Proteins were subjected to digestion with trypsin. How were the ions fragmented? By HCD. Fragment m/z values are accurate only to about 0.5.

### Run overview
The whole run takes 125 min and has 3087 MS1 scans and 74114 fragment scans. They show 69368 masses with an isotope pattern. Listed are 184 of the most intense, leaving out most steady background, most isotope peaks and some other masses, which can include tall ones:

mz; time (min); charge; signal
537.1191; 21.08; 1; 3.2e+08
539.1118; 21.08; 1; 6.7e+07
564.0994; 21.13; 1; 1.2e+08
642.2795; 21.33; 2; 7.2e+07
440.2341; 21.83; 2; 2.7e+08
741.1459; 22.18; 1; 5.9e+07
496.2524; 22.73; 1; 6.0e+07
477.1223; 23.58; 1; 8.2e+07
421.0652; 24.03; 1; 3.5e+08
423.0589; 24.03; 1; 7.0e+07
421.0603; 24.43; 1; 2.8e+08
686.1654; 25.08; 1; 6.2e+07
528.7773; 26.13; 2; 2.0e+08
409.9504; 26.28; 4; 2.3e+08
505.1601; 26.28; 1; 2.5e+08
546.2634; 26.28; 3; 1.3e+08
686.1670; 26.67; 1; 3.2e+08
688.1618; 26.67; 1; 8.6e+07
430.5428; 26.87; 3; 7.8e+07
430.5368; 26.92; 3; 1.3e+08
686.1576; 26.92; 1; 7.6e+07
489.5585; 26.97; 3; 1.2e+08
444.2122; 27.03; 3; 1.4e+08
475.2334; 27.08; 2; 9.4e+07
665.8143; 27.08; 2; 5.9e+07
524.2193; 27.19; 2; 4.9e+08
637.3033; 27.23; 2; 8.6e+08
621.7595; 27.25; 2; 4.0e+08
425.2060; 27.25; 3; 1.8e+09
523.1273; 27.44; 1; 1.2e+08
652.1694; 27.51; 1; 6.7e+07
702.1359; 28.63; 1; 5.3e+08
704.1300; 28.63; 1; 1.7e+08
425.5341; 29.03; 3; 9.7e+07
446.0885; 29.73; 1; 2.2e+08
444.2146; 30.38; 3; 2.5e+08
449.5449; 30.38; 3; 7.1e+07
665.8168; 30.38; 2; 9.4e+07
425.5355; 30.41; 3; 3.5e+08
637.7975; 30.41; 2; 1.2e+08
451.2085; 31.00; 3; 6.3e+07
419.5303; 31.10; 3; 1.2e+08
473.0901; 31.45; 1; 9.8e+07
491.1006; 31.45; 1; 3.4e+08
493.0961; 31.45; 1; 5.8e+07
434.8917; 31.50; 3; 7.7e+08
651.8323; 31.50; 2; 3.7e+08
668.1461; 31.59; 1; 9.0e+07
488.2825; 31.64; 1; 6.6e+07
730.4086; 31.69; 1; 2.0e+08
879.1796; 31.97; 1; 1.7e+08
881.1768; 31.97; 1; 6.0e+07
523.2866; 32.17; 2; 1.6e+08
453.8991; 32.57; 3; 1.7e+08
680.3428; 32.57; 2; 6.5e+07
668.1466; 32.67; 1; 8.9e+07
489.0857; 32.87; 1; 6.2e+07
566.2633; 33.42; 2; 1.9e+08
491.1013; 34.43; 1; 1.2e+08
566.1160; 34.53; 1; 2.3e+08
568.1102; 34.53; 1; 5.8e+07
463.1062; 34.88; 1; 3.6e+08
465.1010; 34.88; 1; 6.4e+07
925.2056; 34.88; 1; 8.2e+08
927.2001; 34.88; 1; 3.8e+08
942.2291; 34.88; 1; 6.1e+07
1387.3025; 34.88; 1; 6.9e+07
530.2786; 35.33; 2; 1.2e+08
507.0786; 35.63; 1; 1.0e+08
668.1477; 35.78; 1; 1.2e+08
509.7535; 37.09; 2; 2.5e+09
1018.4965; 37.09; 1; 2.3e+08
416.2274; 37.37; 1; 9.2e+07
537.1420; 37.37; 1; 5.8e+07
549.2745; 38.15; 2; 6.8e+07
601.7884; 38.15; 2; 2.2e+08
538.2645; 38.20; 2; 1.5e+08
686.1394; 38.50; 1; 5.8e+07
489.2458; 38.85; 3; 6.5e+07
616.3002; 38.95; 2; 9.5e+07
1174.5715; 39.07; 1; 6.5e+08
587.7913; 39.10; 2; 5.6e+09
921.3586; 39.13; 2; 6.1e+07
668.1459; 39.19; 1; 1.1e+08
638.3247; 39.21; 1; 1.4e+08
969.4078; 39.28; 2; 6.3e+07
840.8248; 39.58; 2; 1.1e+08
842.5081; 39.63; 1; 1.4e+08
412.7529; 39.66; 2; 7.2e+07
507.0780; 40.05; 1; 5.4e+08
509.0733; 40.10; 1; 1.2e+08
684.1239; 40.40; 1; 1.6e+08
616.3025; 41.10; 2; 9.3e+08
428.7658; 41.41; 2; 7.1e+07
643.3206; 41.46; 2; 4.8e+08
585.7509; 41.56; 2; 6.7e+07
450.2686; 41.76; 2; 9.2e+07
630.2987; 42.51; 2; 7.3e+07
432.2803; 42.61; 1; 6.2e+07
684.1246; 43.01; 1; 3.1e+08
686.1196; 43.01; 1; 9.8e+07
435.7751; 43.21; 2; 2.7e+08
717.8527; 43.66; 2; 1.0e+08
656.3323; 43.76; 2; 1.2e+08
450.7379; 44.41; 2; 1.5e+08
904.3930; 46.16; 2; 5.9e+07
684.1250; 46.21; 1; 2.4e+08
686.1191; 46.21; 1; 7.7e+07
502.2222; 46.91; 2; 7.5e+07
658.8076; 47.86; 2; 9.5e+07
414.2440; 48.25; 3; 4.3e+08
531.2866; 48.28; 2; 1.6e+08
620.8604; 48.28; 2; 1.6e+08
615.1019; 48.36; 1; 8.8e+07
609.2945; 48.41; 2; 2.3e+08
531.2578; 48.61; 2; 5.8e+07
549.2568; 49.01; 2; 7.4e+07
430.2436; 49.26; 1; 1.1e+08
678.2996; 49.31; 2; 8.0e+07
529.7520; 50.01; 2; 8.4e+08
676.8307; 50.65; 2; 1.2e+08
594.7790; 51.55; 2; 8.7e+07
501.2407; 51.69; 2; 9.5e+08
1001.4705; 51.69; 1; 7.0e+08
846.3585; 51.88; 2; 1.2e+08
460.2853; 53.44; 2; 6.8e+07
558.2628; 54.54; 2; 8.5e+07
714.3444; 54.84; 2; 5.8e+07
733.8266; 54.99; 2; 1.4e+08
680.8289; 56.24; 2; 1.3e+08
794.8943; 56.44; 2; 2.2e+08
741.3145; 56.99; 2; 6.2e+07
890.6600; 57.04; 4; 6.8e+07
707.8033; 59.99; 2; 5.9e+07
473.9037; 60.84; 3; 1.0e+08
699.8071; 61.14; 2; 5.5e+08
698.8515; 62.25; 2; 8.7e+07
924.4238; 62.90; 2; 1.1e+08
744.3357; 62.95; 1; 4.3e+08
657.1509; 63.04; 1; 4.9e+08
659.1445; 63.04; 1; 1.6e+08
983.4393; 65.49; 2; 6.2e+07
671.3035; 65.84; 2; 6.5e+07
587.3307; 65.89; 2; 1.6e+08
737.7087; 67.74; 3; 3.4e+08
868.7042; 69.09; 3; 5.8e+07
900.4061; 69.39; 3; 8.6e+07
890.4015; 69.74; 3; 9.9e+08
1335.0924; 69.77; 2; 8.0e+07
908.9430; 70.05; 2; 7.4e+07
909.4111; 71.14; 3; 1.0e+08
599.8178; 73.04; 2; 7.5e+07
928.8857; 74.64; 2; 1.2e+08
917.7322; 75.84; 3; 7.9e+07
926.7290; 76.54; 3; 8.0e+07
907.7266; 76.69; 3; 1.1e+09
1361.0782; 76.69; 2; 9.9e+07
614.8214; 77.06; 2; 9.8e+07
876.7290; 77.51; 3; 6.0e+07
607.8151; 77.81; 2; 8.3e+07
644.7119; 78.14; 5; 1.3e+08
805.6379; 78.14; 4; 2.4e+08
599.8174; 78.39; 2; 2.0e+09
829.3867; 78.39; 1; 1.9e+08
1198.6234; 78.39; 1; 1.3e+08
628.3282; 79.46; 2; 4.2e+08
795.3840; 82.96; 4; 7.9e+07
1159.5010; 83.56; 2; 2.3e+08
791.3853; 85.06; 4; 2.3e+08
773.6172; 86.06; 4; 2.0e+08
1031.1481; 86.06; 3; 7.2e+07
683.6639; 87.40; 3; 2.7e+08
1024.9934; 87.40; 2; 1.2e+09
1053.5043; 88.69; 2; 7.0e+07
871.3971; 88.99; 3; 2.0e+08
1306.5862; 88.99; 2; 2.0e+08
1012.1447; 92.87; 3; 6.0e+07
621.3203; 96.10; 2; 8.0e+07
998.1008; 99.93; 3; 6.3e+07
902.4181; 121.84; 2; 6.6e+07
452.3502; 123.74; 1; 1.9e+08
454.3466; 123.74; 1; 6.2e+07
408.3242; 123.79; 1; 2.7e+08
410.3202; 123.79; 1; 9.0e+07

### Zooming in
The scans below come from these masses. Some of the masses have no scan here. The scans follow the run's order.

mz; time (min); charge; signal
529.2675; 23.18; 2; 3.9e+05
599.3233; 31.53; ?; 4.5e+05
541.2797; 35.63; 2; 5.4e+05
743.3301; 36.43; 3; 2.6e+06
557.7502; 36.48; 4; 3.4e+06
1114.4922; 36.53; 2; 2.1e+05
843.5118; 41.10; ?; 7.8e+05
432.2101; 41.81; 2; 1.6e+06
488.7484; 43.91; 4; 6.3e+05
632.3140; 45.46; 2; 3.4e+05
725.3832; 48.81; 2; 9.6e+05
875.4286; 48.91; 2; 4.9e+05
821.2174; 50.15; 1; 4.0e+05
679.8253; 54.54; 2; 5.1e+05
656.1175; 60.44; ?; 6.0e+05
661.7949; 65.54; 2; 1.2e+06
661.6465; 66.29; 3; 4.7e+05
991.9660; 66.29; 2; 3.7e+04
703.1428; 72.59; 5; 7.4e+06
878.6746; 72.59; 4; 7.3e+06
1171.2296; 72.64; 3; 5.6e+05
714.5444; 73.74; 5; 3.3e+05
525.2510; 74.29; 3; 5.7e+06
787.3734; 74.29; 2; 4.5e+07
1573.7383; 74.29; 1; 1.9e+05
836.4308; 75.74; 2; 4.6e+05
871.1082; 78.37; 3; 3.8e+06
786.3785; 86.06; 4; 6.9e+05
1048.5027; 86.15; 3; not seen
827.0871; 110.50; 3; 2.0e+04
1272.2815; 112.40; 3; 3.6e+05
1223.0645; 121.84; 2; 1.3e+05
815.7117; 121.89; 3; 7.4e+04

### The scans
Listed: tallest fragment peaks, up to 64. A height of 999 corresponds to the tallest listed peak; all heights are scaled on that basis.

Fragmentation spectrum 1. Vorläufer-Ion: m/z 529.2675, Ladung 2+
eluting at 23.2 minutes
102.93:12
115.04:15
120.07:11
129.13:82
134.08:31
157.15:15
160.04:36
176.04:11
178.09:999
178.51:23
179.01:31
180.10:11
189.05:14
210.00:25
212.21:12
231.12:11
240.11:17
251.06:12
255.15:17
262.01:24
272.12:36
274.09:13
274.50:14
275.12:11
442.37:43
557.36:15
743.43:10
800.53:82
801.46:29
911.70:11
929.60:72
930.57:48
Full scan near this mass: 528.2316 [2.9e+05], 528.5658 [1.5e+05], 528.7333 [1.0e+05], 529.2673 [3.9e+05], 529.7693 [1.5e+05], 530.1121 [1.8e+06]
Fragment matches: y2 at 272.12, y4 at 442.37, y8 at 800.53, y8 isotope at 801.46, y9 at 929.60, y9 isotope at 930.57
Sequences that fit:
1) KEGGEDGIPR [very likely]

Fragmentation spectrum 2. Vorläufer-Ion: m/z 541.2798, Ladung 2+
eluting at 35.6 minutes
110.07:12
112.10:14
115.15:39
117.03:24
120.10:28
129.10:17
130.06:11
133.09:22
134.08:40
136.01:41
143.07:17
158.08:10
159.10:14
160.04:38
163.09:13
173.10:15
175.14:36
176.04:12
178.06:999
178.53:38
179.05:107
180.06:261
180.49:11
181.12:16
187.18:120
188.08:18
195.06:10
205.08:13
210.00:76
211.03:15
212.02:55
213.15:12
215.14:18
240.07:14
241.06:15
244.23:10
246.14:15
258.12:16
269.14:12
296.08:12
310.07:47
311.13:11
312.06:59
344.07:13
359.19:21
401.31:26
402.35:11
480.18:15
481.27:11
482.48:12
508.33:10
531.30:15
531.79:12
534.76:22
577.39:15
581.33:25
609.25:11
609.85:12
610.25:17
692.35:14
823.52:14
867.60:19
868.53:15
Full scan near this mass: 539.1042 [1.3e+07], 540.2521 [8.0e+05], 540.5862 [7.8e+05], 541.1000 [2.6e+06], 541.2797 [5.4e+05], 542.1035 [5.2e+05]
Fragment matches: y4 at 401.31
Sequences that fit:
1) QQDVPLGEPV [long shot]
2) EGSQEKIYK [long shot]
Another sequence also explains some of the peaks.

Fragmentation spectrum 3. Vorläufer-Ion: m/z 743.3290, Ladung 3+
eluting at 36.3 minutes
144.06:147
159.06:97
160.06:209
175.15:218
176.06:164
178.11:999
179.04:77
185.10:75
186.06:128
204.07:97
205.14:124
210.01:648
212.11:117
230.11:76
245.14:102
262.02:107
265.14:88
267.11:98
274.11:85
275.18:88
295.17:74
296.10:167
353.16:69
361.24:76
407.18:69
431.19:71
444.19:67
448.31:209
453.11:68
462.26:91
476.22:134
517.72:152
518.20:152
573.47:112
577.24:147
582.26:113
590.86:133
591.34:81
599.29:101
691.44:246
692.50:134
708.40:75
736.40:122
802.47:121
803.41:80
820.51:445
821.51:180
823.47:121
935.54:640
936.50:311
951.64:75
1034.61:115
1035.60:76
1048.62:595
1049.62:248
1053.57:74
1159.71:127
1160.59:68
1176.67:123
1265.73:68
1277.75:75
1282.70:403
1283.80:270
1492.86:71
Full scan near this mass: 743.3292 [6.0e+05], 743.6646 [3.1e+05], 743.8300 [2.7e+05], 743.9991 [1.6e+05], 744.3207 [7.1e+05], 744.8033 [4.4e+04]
Fragment matches: imm W at 159.06, y1 at 175.15, b2 at 205.14, y2 at 361.24, y3-NH3 at 431.19, b4-H2O at 444.19, y3 at 448.31, b4 at 462.26, b8++ at 476.22, y4 at 577.24, b10++ at 590.86, b5 at 599.29, y5 at 691.44, y5 isotope at 692.50, a6 at 708.40, b6 at 736.40, y6-H2O at 802.47, y6 at 820.51, y6 isotope at 821.51, b7 at 823.47, y7 at 935.54, y7 isotope at 936.50, b8 at 951.64, b9-H2O at 1034.61, b9-H2O isotope at 1035.60, y8 at 1048.62, y8 isotope at 1049.62, y9 at 1176.67, y10 at 1277.75, y12 at 1492.86
Sequences that fit:
1) FGQEHHSQTQLDENESWR [near certain]

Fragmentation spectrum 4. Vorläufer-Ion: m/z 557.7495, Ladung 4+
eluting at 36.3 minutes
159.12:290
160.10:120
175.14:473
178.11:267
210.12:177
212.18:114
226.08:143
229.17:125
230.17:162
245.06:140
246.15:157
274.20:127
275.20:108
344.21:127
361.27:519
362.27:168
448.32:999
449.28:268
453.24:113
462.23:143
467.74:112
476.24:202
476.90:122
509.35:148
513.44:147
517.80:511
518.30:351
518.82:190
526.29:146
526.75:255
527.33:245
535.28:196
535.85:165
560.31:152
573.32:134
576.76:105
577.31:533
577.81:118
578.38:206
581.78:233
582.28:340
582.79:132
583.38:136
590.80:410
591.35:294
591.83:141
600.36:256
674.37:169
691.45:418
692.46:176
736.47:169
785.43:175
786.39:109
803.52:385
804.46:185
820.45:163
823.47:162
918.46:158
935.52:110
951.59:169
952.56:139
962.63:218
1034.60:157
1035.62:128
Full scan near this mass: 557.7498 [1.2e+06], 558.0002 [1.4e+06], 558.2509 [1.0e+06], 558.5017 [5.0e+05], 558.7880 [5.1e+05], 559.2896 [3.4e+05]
The same neutral mass as scan 3, in a different charge state and at about the same time. Recurring here: that scan's b10++, y1, y2, y3, y4, y5, y6 and y7.
Fragment matches: imm W at 159.12, y1 at 175.14, y2-NH3 at 344.21, y2 at 361.27, y2 isotope at 362.27, y3 at 448.32, y3 isotope at 449.28, b4 at 462.23, b8++ at 476.24, b9-H2O++ at 517.80, b9++ at 526.75, y4-NH3 at 560.31, y4 at 577.31, b10-H2O++ at 581.78, b10++ at 590.80, y5-NH3 at 674.37, y5 at 691.45, y5 isotope at 692.46, b6 at 736.47, y6 at 820.45, b7 at 823.47, y7-NH3 at 918.46, y7 at 935.52, b8 at 951.59
Sequences that fit:
1) FGQEHHSQTQLDENESWR [near certain]

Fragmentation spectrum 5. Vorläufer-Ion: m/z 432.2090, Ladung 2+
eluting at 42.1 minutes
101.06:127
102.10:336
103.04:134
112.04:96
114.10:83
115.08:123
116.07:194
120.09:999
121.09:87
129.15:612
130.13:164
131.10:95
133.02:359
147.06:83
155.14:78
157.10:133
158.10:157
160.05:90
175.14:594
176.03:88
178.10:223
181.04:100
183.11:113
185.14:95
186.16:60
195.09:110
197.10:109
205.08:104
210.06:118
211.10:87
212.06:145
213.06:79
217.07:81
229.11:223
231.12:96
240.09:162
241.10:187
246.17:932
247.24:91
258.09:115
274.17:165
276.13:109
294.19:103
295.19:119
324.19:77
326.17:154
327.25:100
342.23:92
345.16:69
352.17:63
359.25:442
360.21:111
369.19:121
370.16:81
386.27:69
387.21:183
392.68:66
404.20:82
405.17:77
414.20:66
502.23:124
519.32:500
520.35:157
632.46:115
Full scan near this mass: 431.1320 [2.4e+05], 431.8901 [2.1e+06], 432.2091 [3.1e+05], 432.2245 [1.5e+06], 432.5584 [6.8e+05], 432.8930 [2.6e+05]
Fragment matches: nothing assigned
Sequences that fit: unidentified

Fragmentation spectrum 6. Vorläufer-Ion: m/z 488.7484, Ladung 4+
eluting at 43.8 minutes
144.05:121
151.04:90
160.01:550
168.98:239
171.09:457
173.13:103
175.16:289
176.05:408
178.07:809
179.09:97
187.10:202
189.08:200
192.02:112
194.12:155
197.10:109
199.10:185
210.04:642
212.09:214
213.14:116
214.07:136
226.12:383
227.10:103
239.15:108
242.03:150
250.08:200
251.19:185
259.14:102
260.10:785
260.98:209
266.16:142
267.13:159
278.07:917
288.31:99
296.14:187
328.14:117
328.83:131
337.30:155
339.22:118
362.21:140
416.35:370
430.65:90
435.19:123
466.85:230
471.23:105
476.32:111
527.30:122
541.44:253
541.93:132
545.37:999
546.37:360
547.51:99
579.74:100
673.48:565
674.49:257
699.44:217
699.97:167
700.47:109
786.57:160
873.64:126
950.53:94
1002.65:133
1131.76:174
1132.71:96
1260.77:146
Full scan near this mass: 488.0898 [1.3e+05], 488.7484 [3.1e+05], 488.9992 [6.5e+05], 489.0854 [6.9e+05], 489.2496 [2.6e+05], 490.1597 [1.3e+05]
Fragment matches: y1 at 175.16, a2 at 189.08, b2-H2O at 199.10, y2 at 288.31, b3-H2O at 296.14, y5++ at 337.30, y3 at 416.35, y11+++ or b8-H2O++ at 466.85, y4-H2O or a5 at 527.30, y4 at 545.37, y4 isotope at 546.37, y5 at 673.48, y5 isotope at 674.49, y11++ at 699.44, y6 at 786.57, y7 at 873.64, b8 at 950.53, y8 at 1002.65, y9 at 1131.76, y9 isotope at 1132.71, y10 at 1260.77
Sequences that fit:
1) ESPQLHEEESLKEQLR [near certain]

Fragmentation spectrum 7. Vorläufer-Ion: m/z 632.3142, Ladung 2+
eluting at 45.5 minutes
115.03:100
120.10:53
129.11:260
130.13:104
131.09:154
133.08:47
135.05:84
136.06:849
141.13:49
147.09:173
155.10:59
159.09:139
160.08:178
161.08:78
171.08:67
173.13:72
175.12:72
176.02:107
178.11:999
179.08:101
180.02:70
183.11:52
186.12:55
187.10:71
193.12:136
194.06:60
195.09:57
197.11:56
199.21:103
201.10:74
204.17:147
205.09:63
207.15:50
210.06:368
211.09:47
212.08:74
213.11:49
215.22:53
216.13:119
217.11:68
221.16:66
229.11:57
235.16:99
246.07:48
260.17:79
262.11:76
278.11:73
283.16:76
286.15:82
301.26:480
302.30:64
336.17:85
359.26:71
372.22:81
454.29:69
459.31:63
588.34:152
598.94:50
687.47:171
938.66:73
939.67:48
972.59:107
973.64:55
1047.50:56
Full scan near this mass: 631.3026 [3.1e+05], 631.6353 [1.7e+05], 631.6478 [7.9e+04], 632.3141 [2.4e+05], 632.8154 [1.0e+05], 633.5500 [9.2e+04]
Fragment matches: b2 at 129.11, imm Y at 136.06, y1 at 147.09, y2-H2O at 186.12, y2-NH3 at 187.10, y2 at 204.17, y3-H2O at 283.16, y3 at 301.26, y4 at 372.22, y5 at 459.31, y6 at 588.34, y7 at 687.47, y10 at 972.59, y10 isotope at 973.64
Sequences that fit:
1) AGYGDLVESAPGK [near certain]

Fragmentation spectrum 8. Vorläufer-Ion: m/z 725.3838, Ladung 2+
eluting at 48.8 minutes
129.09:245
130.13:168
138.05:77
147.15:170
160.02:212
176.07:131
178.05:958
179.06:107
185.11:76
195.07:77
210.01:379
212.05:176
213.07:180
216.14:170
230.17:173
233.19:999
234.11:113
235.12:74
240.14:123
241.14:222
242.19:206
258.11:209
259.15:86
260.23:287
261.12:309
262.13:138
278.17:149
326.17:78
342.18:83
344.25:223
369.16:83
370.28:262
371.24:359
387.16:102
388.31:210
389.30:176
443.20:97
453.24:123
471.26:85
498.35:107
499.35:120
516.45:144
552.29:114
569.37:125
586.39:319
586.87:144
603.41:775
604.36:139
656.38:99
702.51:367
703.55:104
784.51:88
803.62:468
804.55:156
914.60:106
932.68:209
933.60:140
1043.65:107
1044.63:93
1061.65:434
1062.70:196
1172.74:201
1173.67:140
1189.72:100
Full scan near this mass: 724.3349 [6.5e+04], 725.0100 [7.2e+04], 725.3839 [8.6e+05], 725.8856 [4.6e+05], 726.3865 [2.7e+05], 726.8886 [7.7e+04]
Fragment matches: y1-H2O at 129.09, y1 at 147.15, a2 at 233.19, y2 at 260.23, b2 at 261.12, y3-H2O at 370.28, b3-H2O at 371.24, y3 at 388.31, b3 at 389.30, y4-H2O at 498.35, y4-NH3 at 499.35, y4 at 516.45, y5-NH3 or y10-H2O++ at 586.39, y5 at 603.41, y5 isotope at 604.36, y6 at 702.51, y6 isotope at 703.55, y7 at 803.62, y7 isotope at 804.55, y8-H2O at 914.60, y8 at 932.68, y8 isotope at 933.60, y9-H2O at 1043.65, y9 at 1061.65, y9 isotope at 1062.70, y10 at 1189.72
Sequences that fit:
1) FLQEETVSQQIK [near certain]

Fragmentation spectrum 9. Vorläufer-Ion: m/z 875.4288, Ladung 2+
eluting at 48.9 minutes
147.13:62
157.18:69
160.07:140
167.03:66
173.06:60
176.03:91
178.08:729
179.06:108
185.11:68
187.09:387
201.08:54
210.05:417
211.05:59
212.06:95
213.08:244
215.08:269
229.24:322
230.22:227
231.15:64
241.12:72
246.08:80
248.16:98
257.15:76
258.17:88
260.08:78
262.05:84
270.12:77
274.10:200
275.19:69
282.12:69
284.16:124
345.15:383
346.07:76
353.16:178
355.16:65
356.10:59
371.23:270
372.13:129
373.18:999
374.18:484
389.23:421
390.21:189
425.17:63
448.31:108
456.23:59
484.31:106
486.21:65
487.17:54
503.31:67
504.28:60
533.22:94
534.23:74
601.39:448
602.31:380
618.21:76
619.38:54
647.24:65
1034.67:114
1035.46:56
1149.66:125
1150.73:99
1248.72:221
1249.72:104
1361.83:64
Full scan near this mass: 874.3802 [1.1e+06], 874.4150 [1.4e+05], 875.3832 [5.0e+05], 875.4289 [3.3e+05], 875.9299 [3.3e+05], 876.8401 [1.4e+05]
Fragment matches: y1 at 147.13, a2 at 187.09, b2 at 215.08, y2 at 248.16, a3 at 274.10, b3-H2O at 284.16, b4-H2O at 371.23, b4 at 389.23, y4 at 448.31, b5-H2O at 484.31, b6 at 601.39, y9 at 1034.67, y10 at 1149.66, y10 isotope at 1150.73, y11 at 1248.72, y11 isotope at 1249.72, y12 at 1361.83
Sequences that fit:
1) DVSSIVDSNQQESITK [near certain]

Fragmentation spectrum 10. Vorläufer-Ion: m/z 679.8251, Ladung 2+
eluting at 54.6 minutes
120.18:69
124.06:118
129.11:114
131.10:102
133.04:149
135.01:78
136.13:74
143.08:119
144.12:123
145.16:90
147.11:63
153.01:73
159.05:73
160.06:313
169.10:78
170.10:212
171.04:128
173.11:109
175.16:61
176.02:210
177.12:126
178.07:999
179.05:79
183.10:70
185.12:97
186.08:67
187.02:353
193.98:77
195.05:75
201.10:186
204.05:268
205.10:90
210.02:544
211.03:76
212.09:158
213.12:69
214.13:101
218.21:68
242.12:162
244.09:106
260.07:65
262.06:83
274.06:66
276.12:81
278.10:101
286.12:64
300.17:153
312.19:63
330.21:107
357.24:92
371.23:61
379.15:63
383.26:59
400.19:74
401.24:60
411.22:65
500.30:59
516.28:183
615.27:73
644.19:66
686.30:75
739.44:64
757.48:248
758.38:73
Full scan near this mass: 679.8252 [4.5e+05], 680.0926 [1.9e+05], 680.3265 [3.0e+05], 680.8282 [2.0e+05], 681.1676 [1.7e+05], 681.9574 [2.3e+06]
Fragment matches: y2-NH3 at 187.02, y2 at 204.05, a2 at 214.13, b2 at 242.12, y3-NH3 at 286.12, b3 at 357.24, a4 at 400.19, b4-NH3 at 411.22, b6 at 686.30, b7-H2O at 739.44, b7 at 757.48, b7 isotope at 758.38
Sequences that fit:
1) LQDAEEAVEAVNA [likely]

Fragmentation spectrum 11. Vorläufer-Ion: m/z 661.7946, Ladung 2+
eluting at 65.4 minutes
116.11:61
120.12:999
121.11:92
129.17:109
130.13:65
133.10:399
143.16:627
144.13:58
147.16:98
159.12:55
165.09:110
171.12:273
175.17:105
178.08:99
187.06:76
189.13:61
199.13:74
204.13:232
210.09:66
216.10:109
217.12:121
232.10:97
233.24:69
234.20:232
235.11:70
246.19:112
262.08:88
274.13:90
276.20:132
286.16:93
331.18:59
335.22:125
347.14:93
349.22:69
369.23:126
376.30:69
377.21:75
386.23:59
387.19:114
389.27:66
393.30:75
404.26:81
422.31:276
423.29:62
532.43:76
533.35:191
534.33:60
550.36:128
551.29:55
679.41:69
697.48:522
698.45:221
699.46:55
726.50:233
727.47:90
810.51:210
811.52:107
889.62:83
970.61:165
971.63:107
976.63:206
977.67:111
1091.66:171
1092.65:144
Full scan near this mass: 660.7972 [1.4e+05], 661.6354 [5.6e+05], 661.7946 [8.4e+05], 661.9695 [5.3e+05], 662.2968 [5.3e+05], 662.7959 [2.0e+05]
Fragment matches: imm F at 120.12, a1 at 133.10, y1 at 175.17, a2 at 204.13, b2 at 232.10, y2 at 246.19, b3 at 347.14, y3-NH3 at 376.30, y3 at 393.30, y6 at 726.50, y6 isotope at 727.47, y7 at 889.62, y8 at 976.63, y8 isotope at 977.67, y9 at 1091.66, y9 isotope at 1092.65
Sequences that fit:
1) C[+57.0215]ADSYSFVFAR [near certain]

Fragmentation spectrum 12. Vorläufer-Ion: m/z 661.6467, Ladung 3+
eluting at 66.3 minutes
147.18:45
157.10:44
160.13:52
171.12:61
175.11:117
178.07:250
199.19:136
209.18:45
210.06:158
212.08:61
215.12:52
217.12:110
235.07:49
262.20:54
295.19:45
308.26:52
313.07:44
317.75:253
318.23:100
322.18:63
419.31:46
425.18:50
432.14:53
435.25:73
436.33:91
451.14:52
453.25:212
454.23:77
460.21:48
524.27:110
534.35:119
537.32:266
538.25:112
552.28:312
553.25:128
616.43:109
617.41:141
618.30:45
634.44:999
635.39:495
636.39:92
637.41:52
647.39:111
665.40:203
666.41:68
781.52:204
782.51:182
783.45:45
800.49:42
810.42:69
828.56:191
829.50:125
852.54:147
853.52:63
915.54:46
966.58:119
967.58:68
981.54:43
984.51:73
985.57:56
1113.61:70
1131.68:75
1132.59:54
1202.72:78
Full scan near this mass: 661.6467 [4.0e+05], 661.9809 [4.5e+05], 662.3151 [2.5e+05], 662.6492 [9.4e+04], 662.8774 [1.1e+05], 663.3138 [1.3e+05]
Fragment matches: y1-H2O at 157.10, y1 at 175.11, a2 at 217.12, y5++ at 317.75, y2 at 322.18, y3-NH3 at 419.31, b4-H2O at 435.25, y3 at 436.33, b4 at 453.25, b4 isotope at 454.23, a5 at 524.27, b5-H2O at 534.35, y4 at 537.32, y4 isotope at 538.25, b5 at 552.28, b5 isotope at 553.25, y5-H2O at 616.43, y5-NH3 at 617.41, y5-NH3 isotope at 618.30, y5 at 634.44, y5 isotope at 635.39, b6-H2O at 647.39, b6 at 665.40, y6 at 781.52, a7 at 800.49, b7-H2O at 810.42, b7 at 828.56, b7 isotope at 829.50, y7 at 852.54, y7 isotope at 853.52, b8 at 915.54, y8 at 981.54, b9-H2O at 984.51, b9-H2O isotope at 985.57, b10-H2O at 1113.61, b10 at 1131.68, b10 isotope at 1132.59, b11 at 1202.72
Sequences that fit:
1) EDAHVLYSSEAFPTNFR [near certain]

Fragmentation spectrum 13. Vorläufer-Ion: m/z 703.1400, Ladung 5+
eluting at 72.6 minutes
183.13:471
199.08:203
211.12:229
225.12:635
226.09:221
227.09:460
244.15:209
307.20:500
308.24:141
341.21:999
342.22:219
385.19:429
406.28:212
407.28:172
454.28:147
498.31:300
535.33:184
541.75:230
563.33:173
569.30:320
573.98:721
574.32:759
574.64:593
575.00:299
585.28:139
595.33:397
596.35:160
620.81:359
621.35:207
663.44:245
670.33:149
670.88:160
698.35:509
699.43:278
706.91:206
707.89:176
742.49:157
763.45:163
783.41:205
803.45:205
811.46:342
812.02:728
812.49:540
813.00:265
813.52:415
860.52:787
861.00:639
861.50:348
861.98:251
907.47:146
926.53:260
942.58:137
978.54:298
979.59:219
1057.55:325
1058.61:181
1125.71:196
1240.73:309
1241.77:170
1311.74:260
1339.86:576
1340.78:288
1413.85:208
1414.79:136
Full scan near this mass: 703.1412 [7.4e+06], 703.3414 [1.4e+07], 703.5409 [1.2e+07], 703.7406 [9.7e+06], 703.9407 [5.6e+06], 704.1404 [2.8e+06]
Fragment matches: b2 at 225.12, y2 at 307.20, b3 at 385.19, y3 at 406.28, y7++ at 454.28, b4 at 498.31, y4 at 535.33, y9++ at 563.33, b5 at 569.30, y15+++ at 574.32, b10++ at 585.28, b11++ or y10++ at 620.81, y5 at 663.44, a6 or b12++ at 670.33, b6 at 698.35, b6 isotope at 699.43, y12++ at 706.91, y13++ at 763.45, b14++ or a7 at 783.41, b7 at 811.46, y14++ at 812.02, y15++ at 860.52, y7 at 907.47, b8 at 926.53, y8 at 978.54, y8 isotope at 979.59, y9 at 1125.71, y10 or b11 at 1240.73, y11 or a12 at 1311.74
Sequences that fit:
1) SHC[+57.0215]IAEIDKDAVPENLPPLTADFAEDKEVC[+57.0215]K [near certain]

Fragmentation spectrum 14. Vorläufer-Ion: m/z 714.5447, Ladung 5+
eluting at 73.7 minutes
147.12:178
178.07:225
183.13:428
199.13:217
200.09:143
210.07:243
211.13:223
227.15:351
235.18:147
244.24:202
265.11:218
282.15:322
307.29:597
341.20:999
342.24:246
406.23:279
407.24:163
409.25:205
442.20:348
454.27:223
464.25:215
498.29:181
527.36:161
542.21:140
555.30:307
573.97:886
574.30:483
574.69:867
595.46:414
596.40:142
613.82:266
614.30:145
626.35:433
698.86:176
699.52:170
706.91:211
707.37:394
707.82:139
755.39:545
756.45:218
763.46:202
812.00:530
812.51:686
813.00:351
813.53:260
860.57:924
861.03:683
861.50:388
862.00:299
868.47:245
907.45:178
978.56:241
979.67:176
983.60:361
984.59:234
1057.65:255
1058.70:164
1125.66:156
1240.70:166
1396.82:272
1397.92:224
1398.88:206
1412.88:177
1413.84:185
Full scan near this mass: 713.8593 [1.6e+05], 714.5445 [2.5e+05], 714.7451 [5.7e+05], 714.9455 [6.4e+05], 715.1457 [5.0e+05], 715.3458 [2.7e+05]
Fragment matches: y1 at 147.12, b2 at 282.15, y2 at 307.29, y3 at 406.23, b3 at 442.20, y7++ at 454.27, a4 at 527.36, b4 at 555.30, y15+++ at 574.30, b10++ at 613.82, b5 at 626.35, b12++ at 698.86, y12++ at 706.91, b6 at 755.39, b6 isotope at 756.45, y13++ at 763.46, b14++ or y14++ at 812.00, y15++ at 860.57, b7 at 868.47, y7 at 907.45, y8 at 978.56, y8 isotope at 979.67, b8 at 983.60, b8 isotope at 984.59, y9 at 1125.66, y10 at 1240.70
Sequences that fit:
1) [+57.0215]-SHC[+57.0215]IAEIDKDAVPENLPPLTADFAEDKEVC[+57.0215]K [toss-up]
2) SH[+57.0215]C[+57.0215]IAEIDKDAVPENLPPLTADFAEDKEVC[+57.0215]K [long shot]
Localization is not certain.

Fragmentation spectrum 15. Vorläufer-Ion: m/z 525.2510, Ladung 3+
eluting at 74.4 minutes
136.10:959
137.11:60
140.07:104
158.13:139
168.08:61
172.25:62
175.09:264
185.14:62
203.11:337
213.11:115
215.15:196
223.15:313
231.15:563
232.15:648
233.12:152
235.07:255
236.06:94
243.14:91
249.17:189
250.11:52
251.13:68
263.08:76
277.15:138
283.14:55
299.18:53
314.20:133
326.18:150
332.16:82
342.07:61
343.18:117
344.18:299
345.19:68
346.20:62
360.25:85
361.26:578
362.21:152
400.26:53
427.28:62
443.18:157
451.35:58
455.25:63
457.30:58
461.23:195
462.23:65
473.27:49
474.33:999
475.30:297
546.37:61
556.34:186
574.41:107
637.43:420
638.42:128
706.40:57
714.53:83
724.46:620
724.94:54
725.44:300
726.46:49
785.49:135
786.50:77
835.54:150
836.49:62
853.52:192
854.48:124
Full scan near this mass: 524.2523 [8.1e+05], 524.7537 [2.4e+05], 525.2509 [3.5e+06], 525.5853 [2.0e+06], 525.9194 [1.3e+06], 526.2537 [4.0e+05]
Fragment matches: imm Y at 136.10, y1-NH3 at 158.13, y1 at 175.09, a2 at 203.11, b2-H2O at 213.11, y2-NH3 at 215.15, b2 at 231.15, y2 at 232.15, b3-H2O at 314.20, b3 at 332.16, y3-H2O at 343.18, y3-NH3 at 344.18, y3 at 361.26, y3 isotope at 362.21, y7++ at 427.28, b4-H2O at 443.18, y4-NH3 at 457.30, b4 at 461.23, b4 isotope at 462.23, y4 at 474.33, y4 isotope at 475.30, a5 at 546.37, b5-H2O at 556.34, b5 at 574.41, y5 at 637.43, y5 isotope at 638.42, y6-H2O at 706.40, y6 at 724.46, y7 at 853.52, y7 isotope at 854.48
Sequences that fit:
1) TETELFESYIEGR [near certain]

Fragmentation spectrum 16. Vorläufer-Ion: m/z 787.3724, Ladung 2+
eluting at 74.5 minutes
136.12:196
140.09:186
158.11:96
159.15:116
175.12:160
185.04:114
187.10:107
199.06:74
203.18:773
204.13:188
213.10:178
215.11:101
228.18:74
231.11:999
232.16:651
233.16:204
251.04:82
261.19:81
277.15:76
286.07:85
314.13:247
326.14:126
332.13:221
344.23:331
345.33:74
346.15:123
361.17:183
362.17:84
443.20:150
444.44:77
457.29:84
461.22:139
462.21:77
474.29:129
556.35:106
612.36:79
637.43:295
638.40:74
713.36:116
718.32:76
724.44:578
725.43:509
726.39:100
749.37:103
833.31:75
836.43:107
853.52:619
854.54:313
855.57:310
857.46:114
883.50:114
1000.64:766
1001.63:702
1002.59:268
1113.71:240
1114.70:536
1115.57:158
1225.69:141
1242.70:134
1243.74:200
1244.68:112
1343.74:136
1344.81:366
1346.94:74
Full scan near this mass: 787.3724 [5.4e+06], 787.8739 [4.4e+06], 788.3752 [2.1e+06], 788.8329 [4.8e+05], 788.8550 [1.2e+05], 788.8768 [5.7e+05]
Same neutral mass as scan 15, in a different charge state and at about the same time. Shared peaks include that scan's b3, b4, y1, y3, y4, y5, y6 and y7.
Fragment matches: imm Y at 136.12, y1-NH3 at 158.11, y1 at 175.12, a2 at 203.18, b2-H2O at 213.10, y2-NH3 at 215.11, b2 at 231.11, b3-H2O at 314.13, b3 at 332.13, y3-NH3 at 344.23, y3 at 361.17, b4-H2O at 443.20, y4-NH3 at 457.29, b4 at 461.22, y4 at 474.29, b5-H2O at 556.35, y5 at 637.43, y5 isotope at 638.40, y6 at 724.44, y7-NH3 at 836.43, y7 at 853.52, y7 isotope at 854.54, y8 at 1000.64, y9 at 1113.71, y10-NH3 at 1225.69, y10 at 1242.70, y11 at 1343.74
Sequences that fit:
1) TETELFESYIEGR [near certain]

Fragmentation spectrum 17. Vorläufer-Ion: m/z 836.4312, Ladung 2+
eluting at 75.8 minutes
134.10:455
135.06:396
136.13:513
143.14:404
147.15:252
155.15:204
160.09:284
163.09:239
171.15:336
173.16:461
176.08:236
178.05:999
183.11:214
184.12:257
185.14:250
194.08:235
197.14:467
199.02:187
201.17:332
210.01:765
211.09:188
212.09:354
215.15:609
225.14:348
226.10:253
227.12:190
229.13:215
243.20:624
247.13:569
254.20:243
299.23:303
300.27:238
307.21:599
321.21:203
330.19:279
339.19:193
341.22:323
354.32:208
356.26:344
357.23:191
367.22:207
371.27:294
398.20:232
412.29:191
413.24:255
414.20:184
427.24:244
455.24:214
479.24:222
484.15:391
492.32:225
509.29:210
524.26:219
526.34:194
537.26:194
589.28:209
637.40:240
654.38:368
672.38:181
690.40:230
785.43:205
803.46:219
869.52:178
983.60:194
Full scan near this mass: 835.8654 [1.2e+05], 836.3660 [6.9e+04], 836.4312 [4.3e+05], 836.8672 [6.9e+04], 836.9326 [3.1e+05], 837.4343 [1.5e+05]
Fragment matches: y1 at 134.10, a2 at 143.14, b2 at 171.15, y2-H2O at 229.13, y2 at 247.13, b3 at 299.23, b4 at 413.24, b5-NH3 at 524.26, b6-NH3 at 637.40, b6 at 654.38, b10 at 983.60
Sequences that fit:
1) GLQNQIANSGLTVELD [likely]

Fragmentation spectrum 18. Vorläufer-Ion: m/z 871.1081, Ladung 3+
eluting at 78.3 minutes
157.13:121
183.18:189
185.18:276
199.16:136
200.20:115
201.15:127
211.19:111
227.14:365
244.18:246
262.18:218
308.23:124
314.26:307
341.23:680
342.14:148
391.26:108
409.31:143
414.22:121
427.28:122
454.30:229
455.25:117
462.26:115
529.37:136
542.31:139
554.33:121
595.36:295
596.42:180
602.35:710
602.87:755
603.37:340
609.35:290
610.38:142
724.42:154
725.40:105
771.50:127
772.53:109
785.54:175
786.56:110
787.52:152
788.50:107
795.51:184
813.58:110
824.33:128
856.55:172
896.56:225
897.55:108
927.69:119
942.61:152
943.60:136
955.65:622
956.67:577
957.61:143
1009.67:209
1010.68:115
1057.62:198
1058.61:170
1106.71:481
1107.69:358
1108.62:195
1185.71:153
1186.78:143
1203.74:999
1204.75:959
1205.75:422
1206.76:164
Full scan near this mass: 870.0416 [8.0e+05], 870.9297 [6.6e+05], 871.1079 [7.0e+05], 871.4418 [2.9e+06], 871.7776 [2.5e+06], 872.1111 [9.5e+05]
Fragment matches: b2 at 185.18, y2 at 262.18, b3 at 314.26, y3 at 391.26, b4-H2O at 409.31, b4 at 427.28, y4 at 462.26, b5 at 542.31, y11++ at 602.35, y5 at 609.35, y5 isotope at 610.38, y6 at 724.42, b7 at 785.54, b7 isotope at 786.56, y7 at 795.51, b8 at 856.55, y8 at 896.56, y8 isotope at 897.55, a9 at 927.69, b9 at 955.65, y9 at 1009.67, y9 isotope at 1010.68, y10 at 1106.71, y10 isotope at 1107.69, y11-H2O at 1185.71, y11-H2O isotope at 1186.78, y11 at 1203.74, y11 isotope at 1204.75
Sequences that fit:
1) IAEIDKDAVPENLPPLTADFAEDK [near certain]

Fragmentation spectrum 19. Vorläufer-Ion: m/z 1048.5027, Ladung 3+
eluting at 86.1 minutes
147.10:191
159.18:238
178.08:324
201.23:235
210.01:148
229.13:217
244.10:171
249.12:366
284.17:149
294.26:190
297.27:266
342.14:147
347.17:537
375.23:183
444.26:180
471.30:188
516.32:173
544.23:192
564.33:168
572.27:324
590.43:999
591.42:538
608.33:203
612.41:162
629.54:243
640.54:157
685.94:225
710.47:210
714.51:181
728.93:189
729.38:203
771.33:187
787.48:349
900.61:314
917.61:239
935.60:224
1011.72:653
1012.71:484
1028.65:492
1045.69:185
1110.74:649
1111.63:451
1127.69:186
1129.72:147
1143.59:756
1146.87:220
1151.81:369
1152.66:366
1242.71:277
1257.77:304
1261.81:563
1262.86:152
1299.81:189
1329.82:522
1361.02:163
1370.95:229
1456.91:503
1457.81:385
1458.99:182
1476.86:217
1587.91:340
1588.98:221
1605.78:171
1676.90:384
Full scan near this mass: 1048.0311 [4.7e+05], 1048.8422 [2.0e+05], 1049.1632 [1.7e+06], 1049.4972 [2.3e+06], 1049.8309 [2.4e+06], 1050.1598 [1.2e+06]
Fragment matches: y1 at 147.10, imm W at 159.18, y2 at 294.26, y5 at 590.43, y13++ at 728.93, y8-H2O at 917.61, y8 at 935.60, b20-H2O++ at 1146.87, y10 at 1151.81, y13 at 1456.91
Sequences that fit:
1) VRLLN[+0.9840]NWDVC[+57.0215]ADMVGTFTDTEDPAKFK [toss-up]
2) VRLLNN[+0.9840]WDVC[+57.0215]ADMVGTFTDTEDPAKFK [long shot]
3) VRLLNNWDVC[+57.0215]ADMVGTFTDTEDPAKFK at M+1 [long shot]
The extra dalton could be deamidation or an isotope peak.

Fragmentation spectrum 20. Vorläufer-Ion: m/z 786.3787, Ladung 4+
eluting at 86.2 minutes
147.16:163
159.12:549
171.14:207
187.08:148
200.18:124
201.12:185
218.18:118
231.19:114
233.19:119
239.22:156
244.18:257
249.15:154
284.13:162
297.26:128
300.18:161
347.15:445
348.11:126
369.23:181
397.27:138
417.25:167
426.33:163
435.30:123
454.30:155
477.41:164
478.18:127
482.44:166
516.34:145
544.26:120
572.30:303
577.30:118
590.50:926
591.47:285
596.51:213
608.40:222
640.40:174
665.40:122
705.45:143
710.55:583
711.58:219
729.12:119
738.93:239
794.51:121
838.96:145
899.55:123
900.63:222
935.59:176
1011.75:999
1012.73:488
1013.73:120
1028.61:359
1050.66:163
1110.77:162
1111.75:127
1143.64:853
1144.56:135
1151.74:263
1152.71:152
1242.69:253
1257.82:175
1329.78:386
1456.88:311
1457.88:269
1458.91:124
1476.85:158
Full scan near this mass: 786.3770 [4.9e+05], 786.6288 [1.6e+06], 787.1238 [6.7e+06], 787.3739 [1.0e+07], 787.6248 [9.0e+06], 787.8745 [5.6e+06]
Fragment matches: y1 at 147.16, imm W at 159.12, b2-NH3 at 239.22, b3 at 369.23, b4 at 482.44, y5-H2O at 572.30, y5 at 590.50, y5 isotope at 591.47, b5 at 596.51, y6 at 705.45, b6 at 710.55, b6 isotope at 711.58, y13++ or b12++ at 729.12, b13++ at 794.51, y8 at 935.59, b8 at 1011.75, b8 isotope at 1012.73, y9 at 1050.66, b9 at 1110.77, b9 isotope at 1111.75, y10 at 1151.74, y10 isotope at 1152.71, y13 or b12 at 1456.88
Sequences that fit:
1) VRLLNNWDVC[+57.0215]ADMVGTFTDTEDPAKFK [near certain]

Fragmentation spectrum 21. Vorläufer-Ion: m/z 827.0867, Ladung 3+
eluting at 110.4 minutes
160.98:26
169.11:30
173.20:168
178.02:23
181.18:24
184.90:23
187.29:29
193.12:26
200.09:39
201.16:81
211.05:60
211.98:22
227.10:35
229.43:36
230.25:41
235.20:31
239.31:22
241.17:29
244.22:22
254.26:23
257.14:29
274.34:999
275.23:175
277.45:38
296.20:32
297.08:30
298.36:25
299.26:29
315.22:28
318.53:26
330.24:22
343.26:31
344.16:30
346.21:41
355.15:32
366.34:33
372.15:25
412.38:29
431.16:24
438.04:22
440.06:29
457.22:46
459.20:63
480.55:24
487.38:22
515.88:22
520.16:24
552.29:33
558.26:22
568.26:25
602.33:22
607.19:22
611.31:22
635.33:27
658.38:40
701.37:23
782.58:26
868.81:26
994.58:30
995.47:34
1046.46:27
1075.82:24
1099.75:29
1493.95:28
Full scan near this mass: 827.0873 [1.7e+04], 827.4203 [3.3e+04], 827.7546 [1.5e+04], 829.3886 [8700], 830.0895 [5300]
Fragment matches: y3++ at 173.20, y4++ at 230.25, b2 at 274.34, y2 at 275.23, y3 at 346.21, y8 at 994.58
Sequences that fit:
1) C[+57.0215]LDLD[+57.0215]SIIAEVKAQYEDIAQK [long shot]
2) C[+57.0215]LDLDSIIAE[+57.0215]VKAQYEDIAQK [long shot]
3) C[+57.0215]LDLDSIIAEVK[+57.0215]AQYEDIAQK [long shot]
Localization is not certain.

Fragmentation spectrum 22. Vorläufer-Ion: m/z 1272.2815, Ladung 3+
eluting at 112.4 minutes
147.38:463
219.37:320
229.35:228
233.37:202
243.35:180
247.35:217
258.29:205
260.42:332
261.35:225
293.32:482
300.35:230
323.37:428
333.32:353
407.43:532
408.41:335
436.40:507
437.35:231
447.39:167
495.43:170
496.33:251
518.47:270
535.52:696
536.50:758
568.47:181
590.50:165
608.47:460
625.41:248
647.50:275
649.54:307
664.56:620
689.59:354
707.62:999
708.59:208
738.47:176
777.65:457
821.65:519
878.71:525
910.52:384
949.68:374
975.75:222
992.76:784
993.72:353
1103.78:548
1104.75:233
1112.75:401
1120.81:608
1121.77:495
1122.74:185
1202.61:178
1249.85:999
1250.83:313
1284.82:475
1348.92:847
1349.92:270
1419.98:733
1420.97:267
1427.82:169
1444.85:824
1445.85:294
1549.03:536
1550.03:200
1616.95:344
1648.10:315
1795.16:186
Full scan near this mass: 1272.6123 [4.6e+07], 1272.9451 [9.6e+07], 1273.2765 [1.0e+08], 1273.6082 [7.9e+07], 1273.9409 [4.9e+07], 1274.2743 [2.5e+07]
Fragment matches: nothing assigned
Sequences that fit: unknown

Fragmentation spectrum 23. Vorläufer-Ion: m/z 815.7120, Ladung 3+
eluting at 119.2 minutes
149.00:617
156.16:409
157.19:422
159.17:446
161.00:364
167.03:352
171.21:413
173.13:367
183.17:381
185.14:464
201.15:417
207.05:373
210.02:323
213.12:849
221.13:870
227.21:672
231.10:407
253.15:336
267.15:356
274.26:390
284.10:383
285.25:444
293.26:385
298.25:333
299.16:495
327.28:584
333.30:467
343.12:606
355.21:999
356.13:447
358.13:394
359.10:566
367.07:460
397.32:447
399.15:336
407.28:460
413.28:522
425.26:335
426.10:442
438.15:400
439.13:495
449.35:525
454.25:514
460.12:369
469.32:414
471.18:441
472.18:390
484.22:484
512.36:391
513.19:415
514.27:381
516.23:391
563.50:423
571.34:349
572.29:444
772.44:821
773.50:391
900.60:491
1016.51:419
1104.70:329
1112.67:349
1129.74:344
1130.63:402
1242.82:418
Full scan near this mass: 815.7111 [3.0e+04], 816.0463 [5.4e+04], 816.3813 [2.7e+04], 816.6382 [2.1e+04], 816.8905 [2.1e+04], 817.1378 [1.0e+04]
Fragment matches: y1 at 156.16, a2 at 185.14, y2 or b2 at 213.12, y3 at 327.28, b4 at 399.15, b5 at 512.36, y5 at 571.34, b7 at 772.44
Sequences that fit:
1) DPEGLFLQDNIVAEFSVDENGH [near certain]

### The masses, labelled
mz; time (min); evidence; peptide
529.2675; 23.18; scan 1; KEGGEDGIPR
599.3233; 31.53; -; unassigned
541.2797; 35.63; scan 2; QQDVPLGEPV (only a guess)
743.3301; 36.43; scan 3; FGQEHHSQTQLDENESWR
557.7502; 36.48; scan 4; FGQEHHSQTQLDENESWR
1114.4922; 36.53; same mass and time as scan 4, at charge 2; FGQEHHSQTQLDENESWR
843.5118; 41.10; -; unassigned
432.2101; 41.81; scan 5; unassigned
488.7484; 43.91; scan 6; ESPQLHEEESLKEQLR
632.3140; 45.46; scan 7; AGYGDLVESAPGK
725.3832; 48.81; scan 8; FLQEETVSQQIK
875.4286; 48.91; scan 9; DVSSIVDSNQQESITK
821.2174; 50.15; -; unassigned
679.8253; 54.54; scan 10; LQDAEEAVEAVNA (uncertain)
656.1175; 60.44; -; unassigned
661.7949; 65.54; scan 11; C[+57.0215]ADSYSFVFAR
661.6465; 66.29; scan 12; EDAHVLYSSEAFPTNFR
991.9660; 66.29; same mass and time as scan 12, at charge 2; EDAHVLYSSEAFPTNFR
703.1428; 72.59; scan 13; SHC[+57.0215]IAEIDKDAVPENLPPLTADFAEDKEVC[+57.0215]K
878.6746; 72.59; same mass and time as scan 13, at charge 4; SHC[+57.0215]IAEIDKDAVPENLPPLTADFAEDKEVC[+57.0215]K
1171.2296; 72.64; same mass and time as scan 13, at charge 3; SHC[+57.0215]IAEIDKDAVPENLPPLTADFAEDKEVC[+57.0215]K
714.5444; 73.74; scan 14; [+57.0215]-SHC[+57.0215]IAEIDKDAVPENLPPLTADFAEDKEVC[+57.0215]K (only a guess)
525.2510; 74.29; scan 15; TETELFESYIEGR
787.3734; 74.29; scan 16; TETELFESYIEGR
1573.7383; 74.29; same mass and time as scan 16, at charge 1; TETELFESYIEGR
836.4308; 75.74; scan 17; GLQNQIANSGLTVELD (uncertain)
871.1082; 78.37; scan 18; IAEIDKDAVPENLPPLTADFAEDK
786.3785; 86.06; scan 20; VRLLNNWDVC[+57.0215]ADMVGTFTDTEDPAKFK
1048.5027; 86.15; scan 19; VRLLN[+0.9840]NWDVC[+57.0215]ADMVGTFTDTEDPAKFK (uncertain)
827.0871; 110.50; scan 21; C[+57.0215]LDLD[+57.0215]SIIAEVKAQYEDIAQK (only a guess)
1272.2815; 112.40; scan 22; unassigned
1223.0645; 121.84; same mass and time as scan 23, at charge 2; DPEGLFLQDNIVAEFSVDENGH
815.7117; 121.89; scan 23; DPEGLFLQDNIVAEFSVDENGH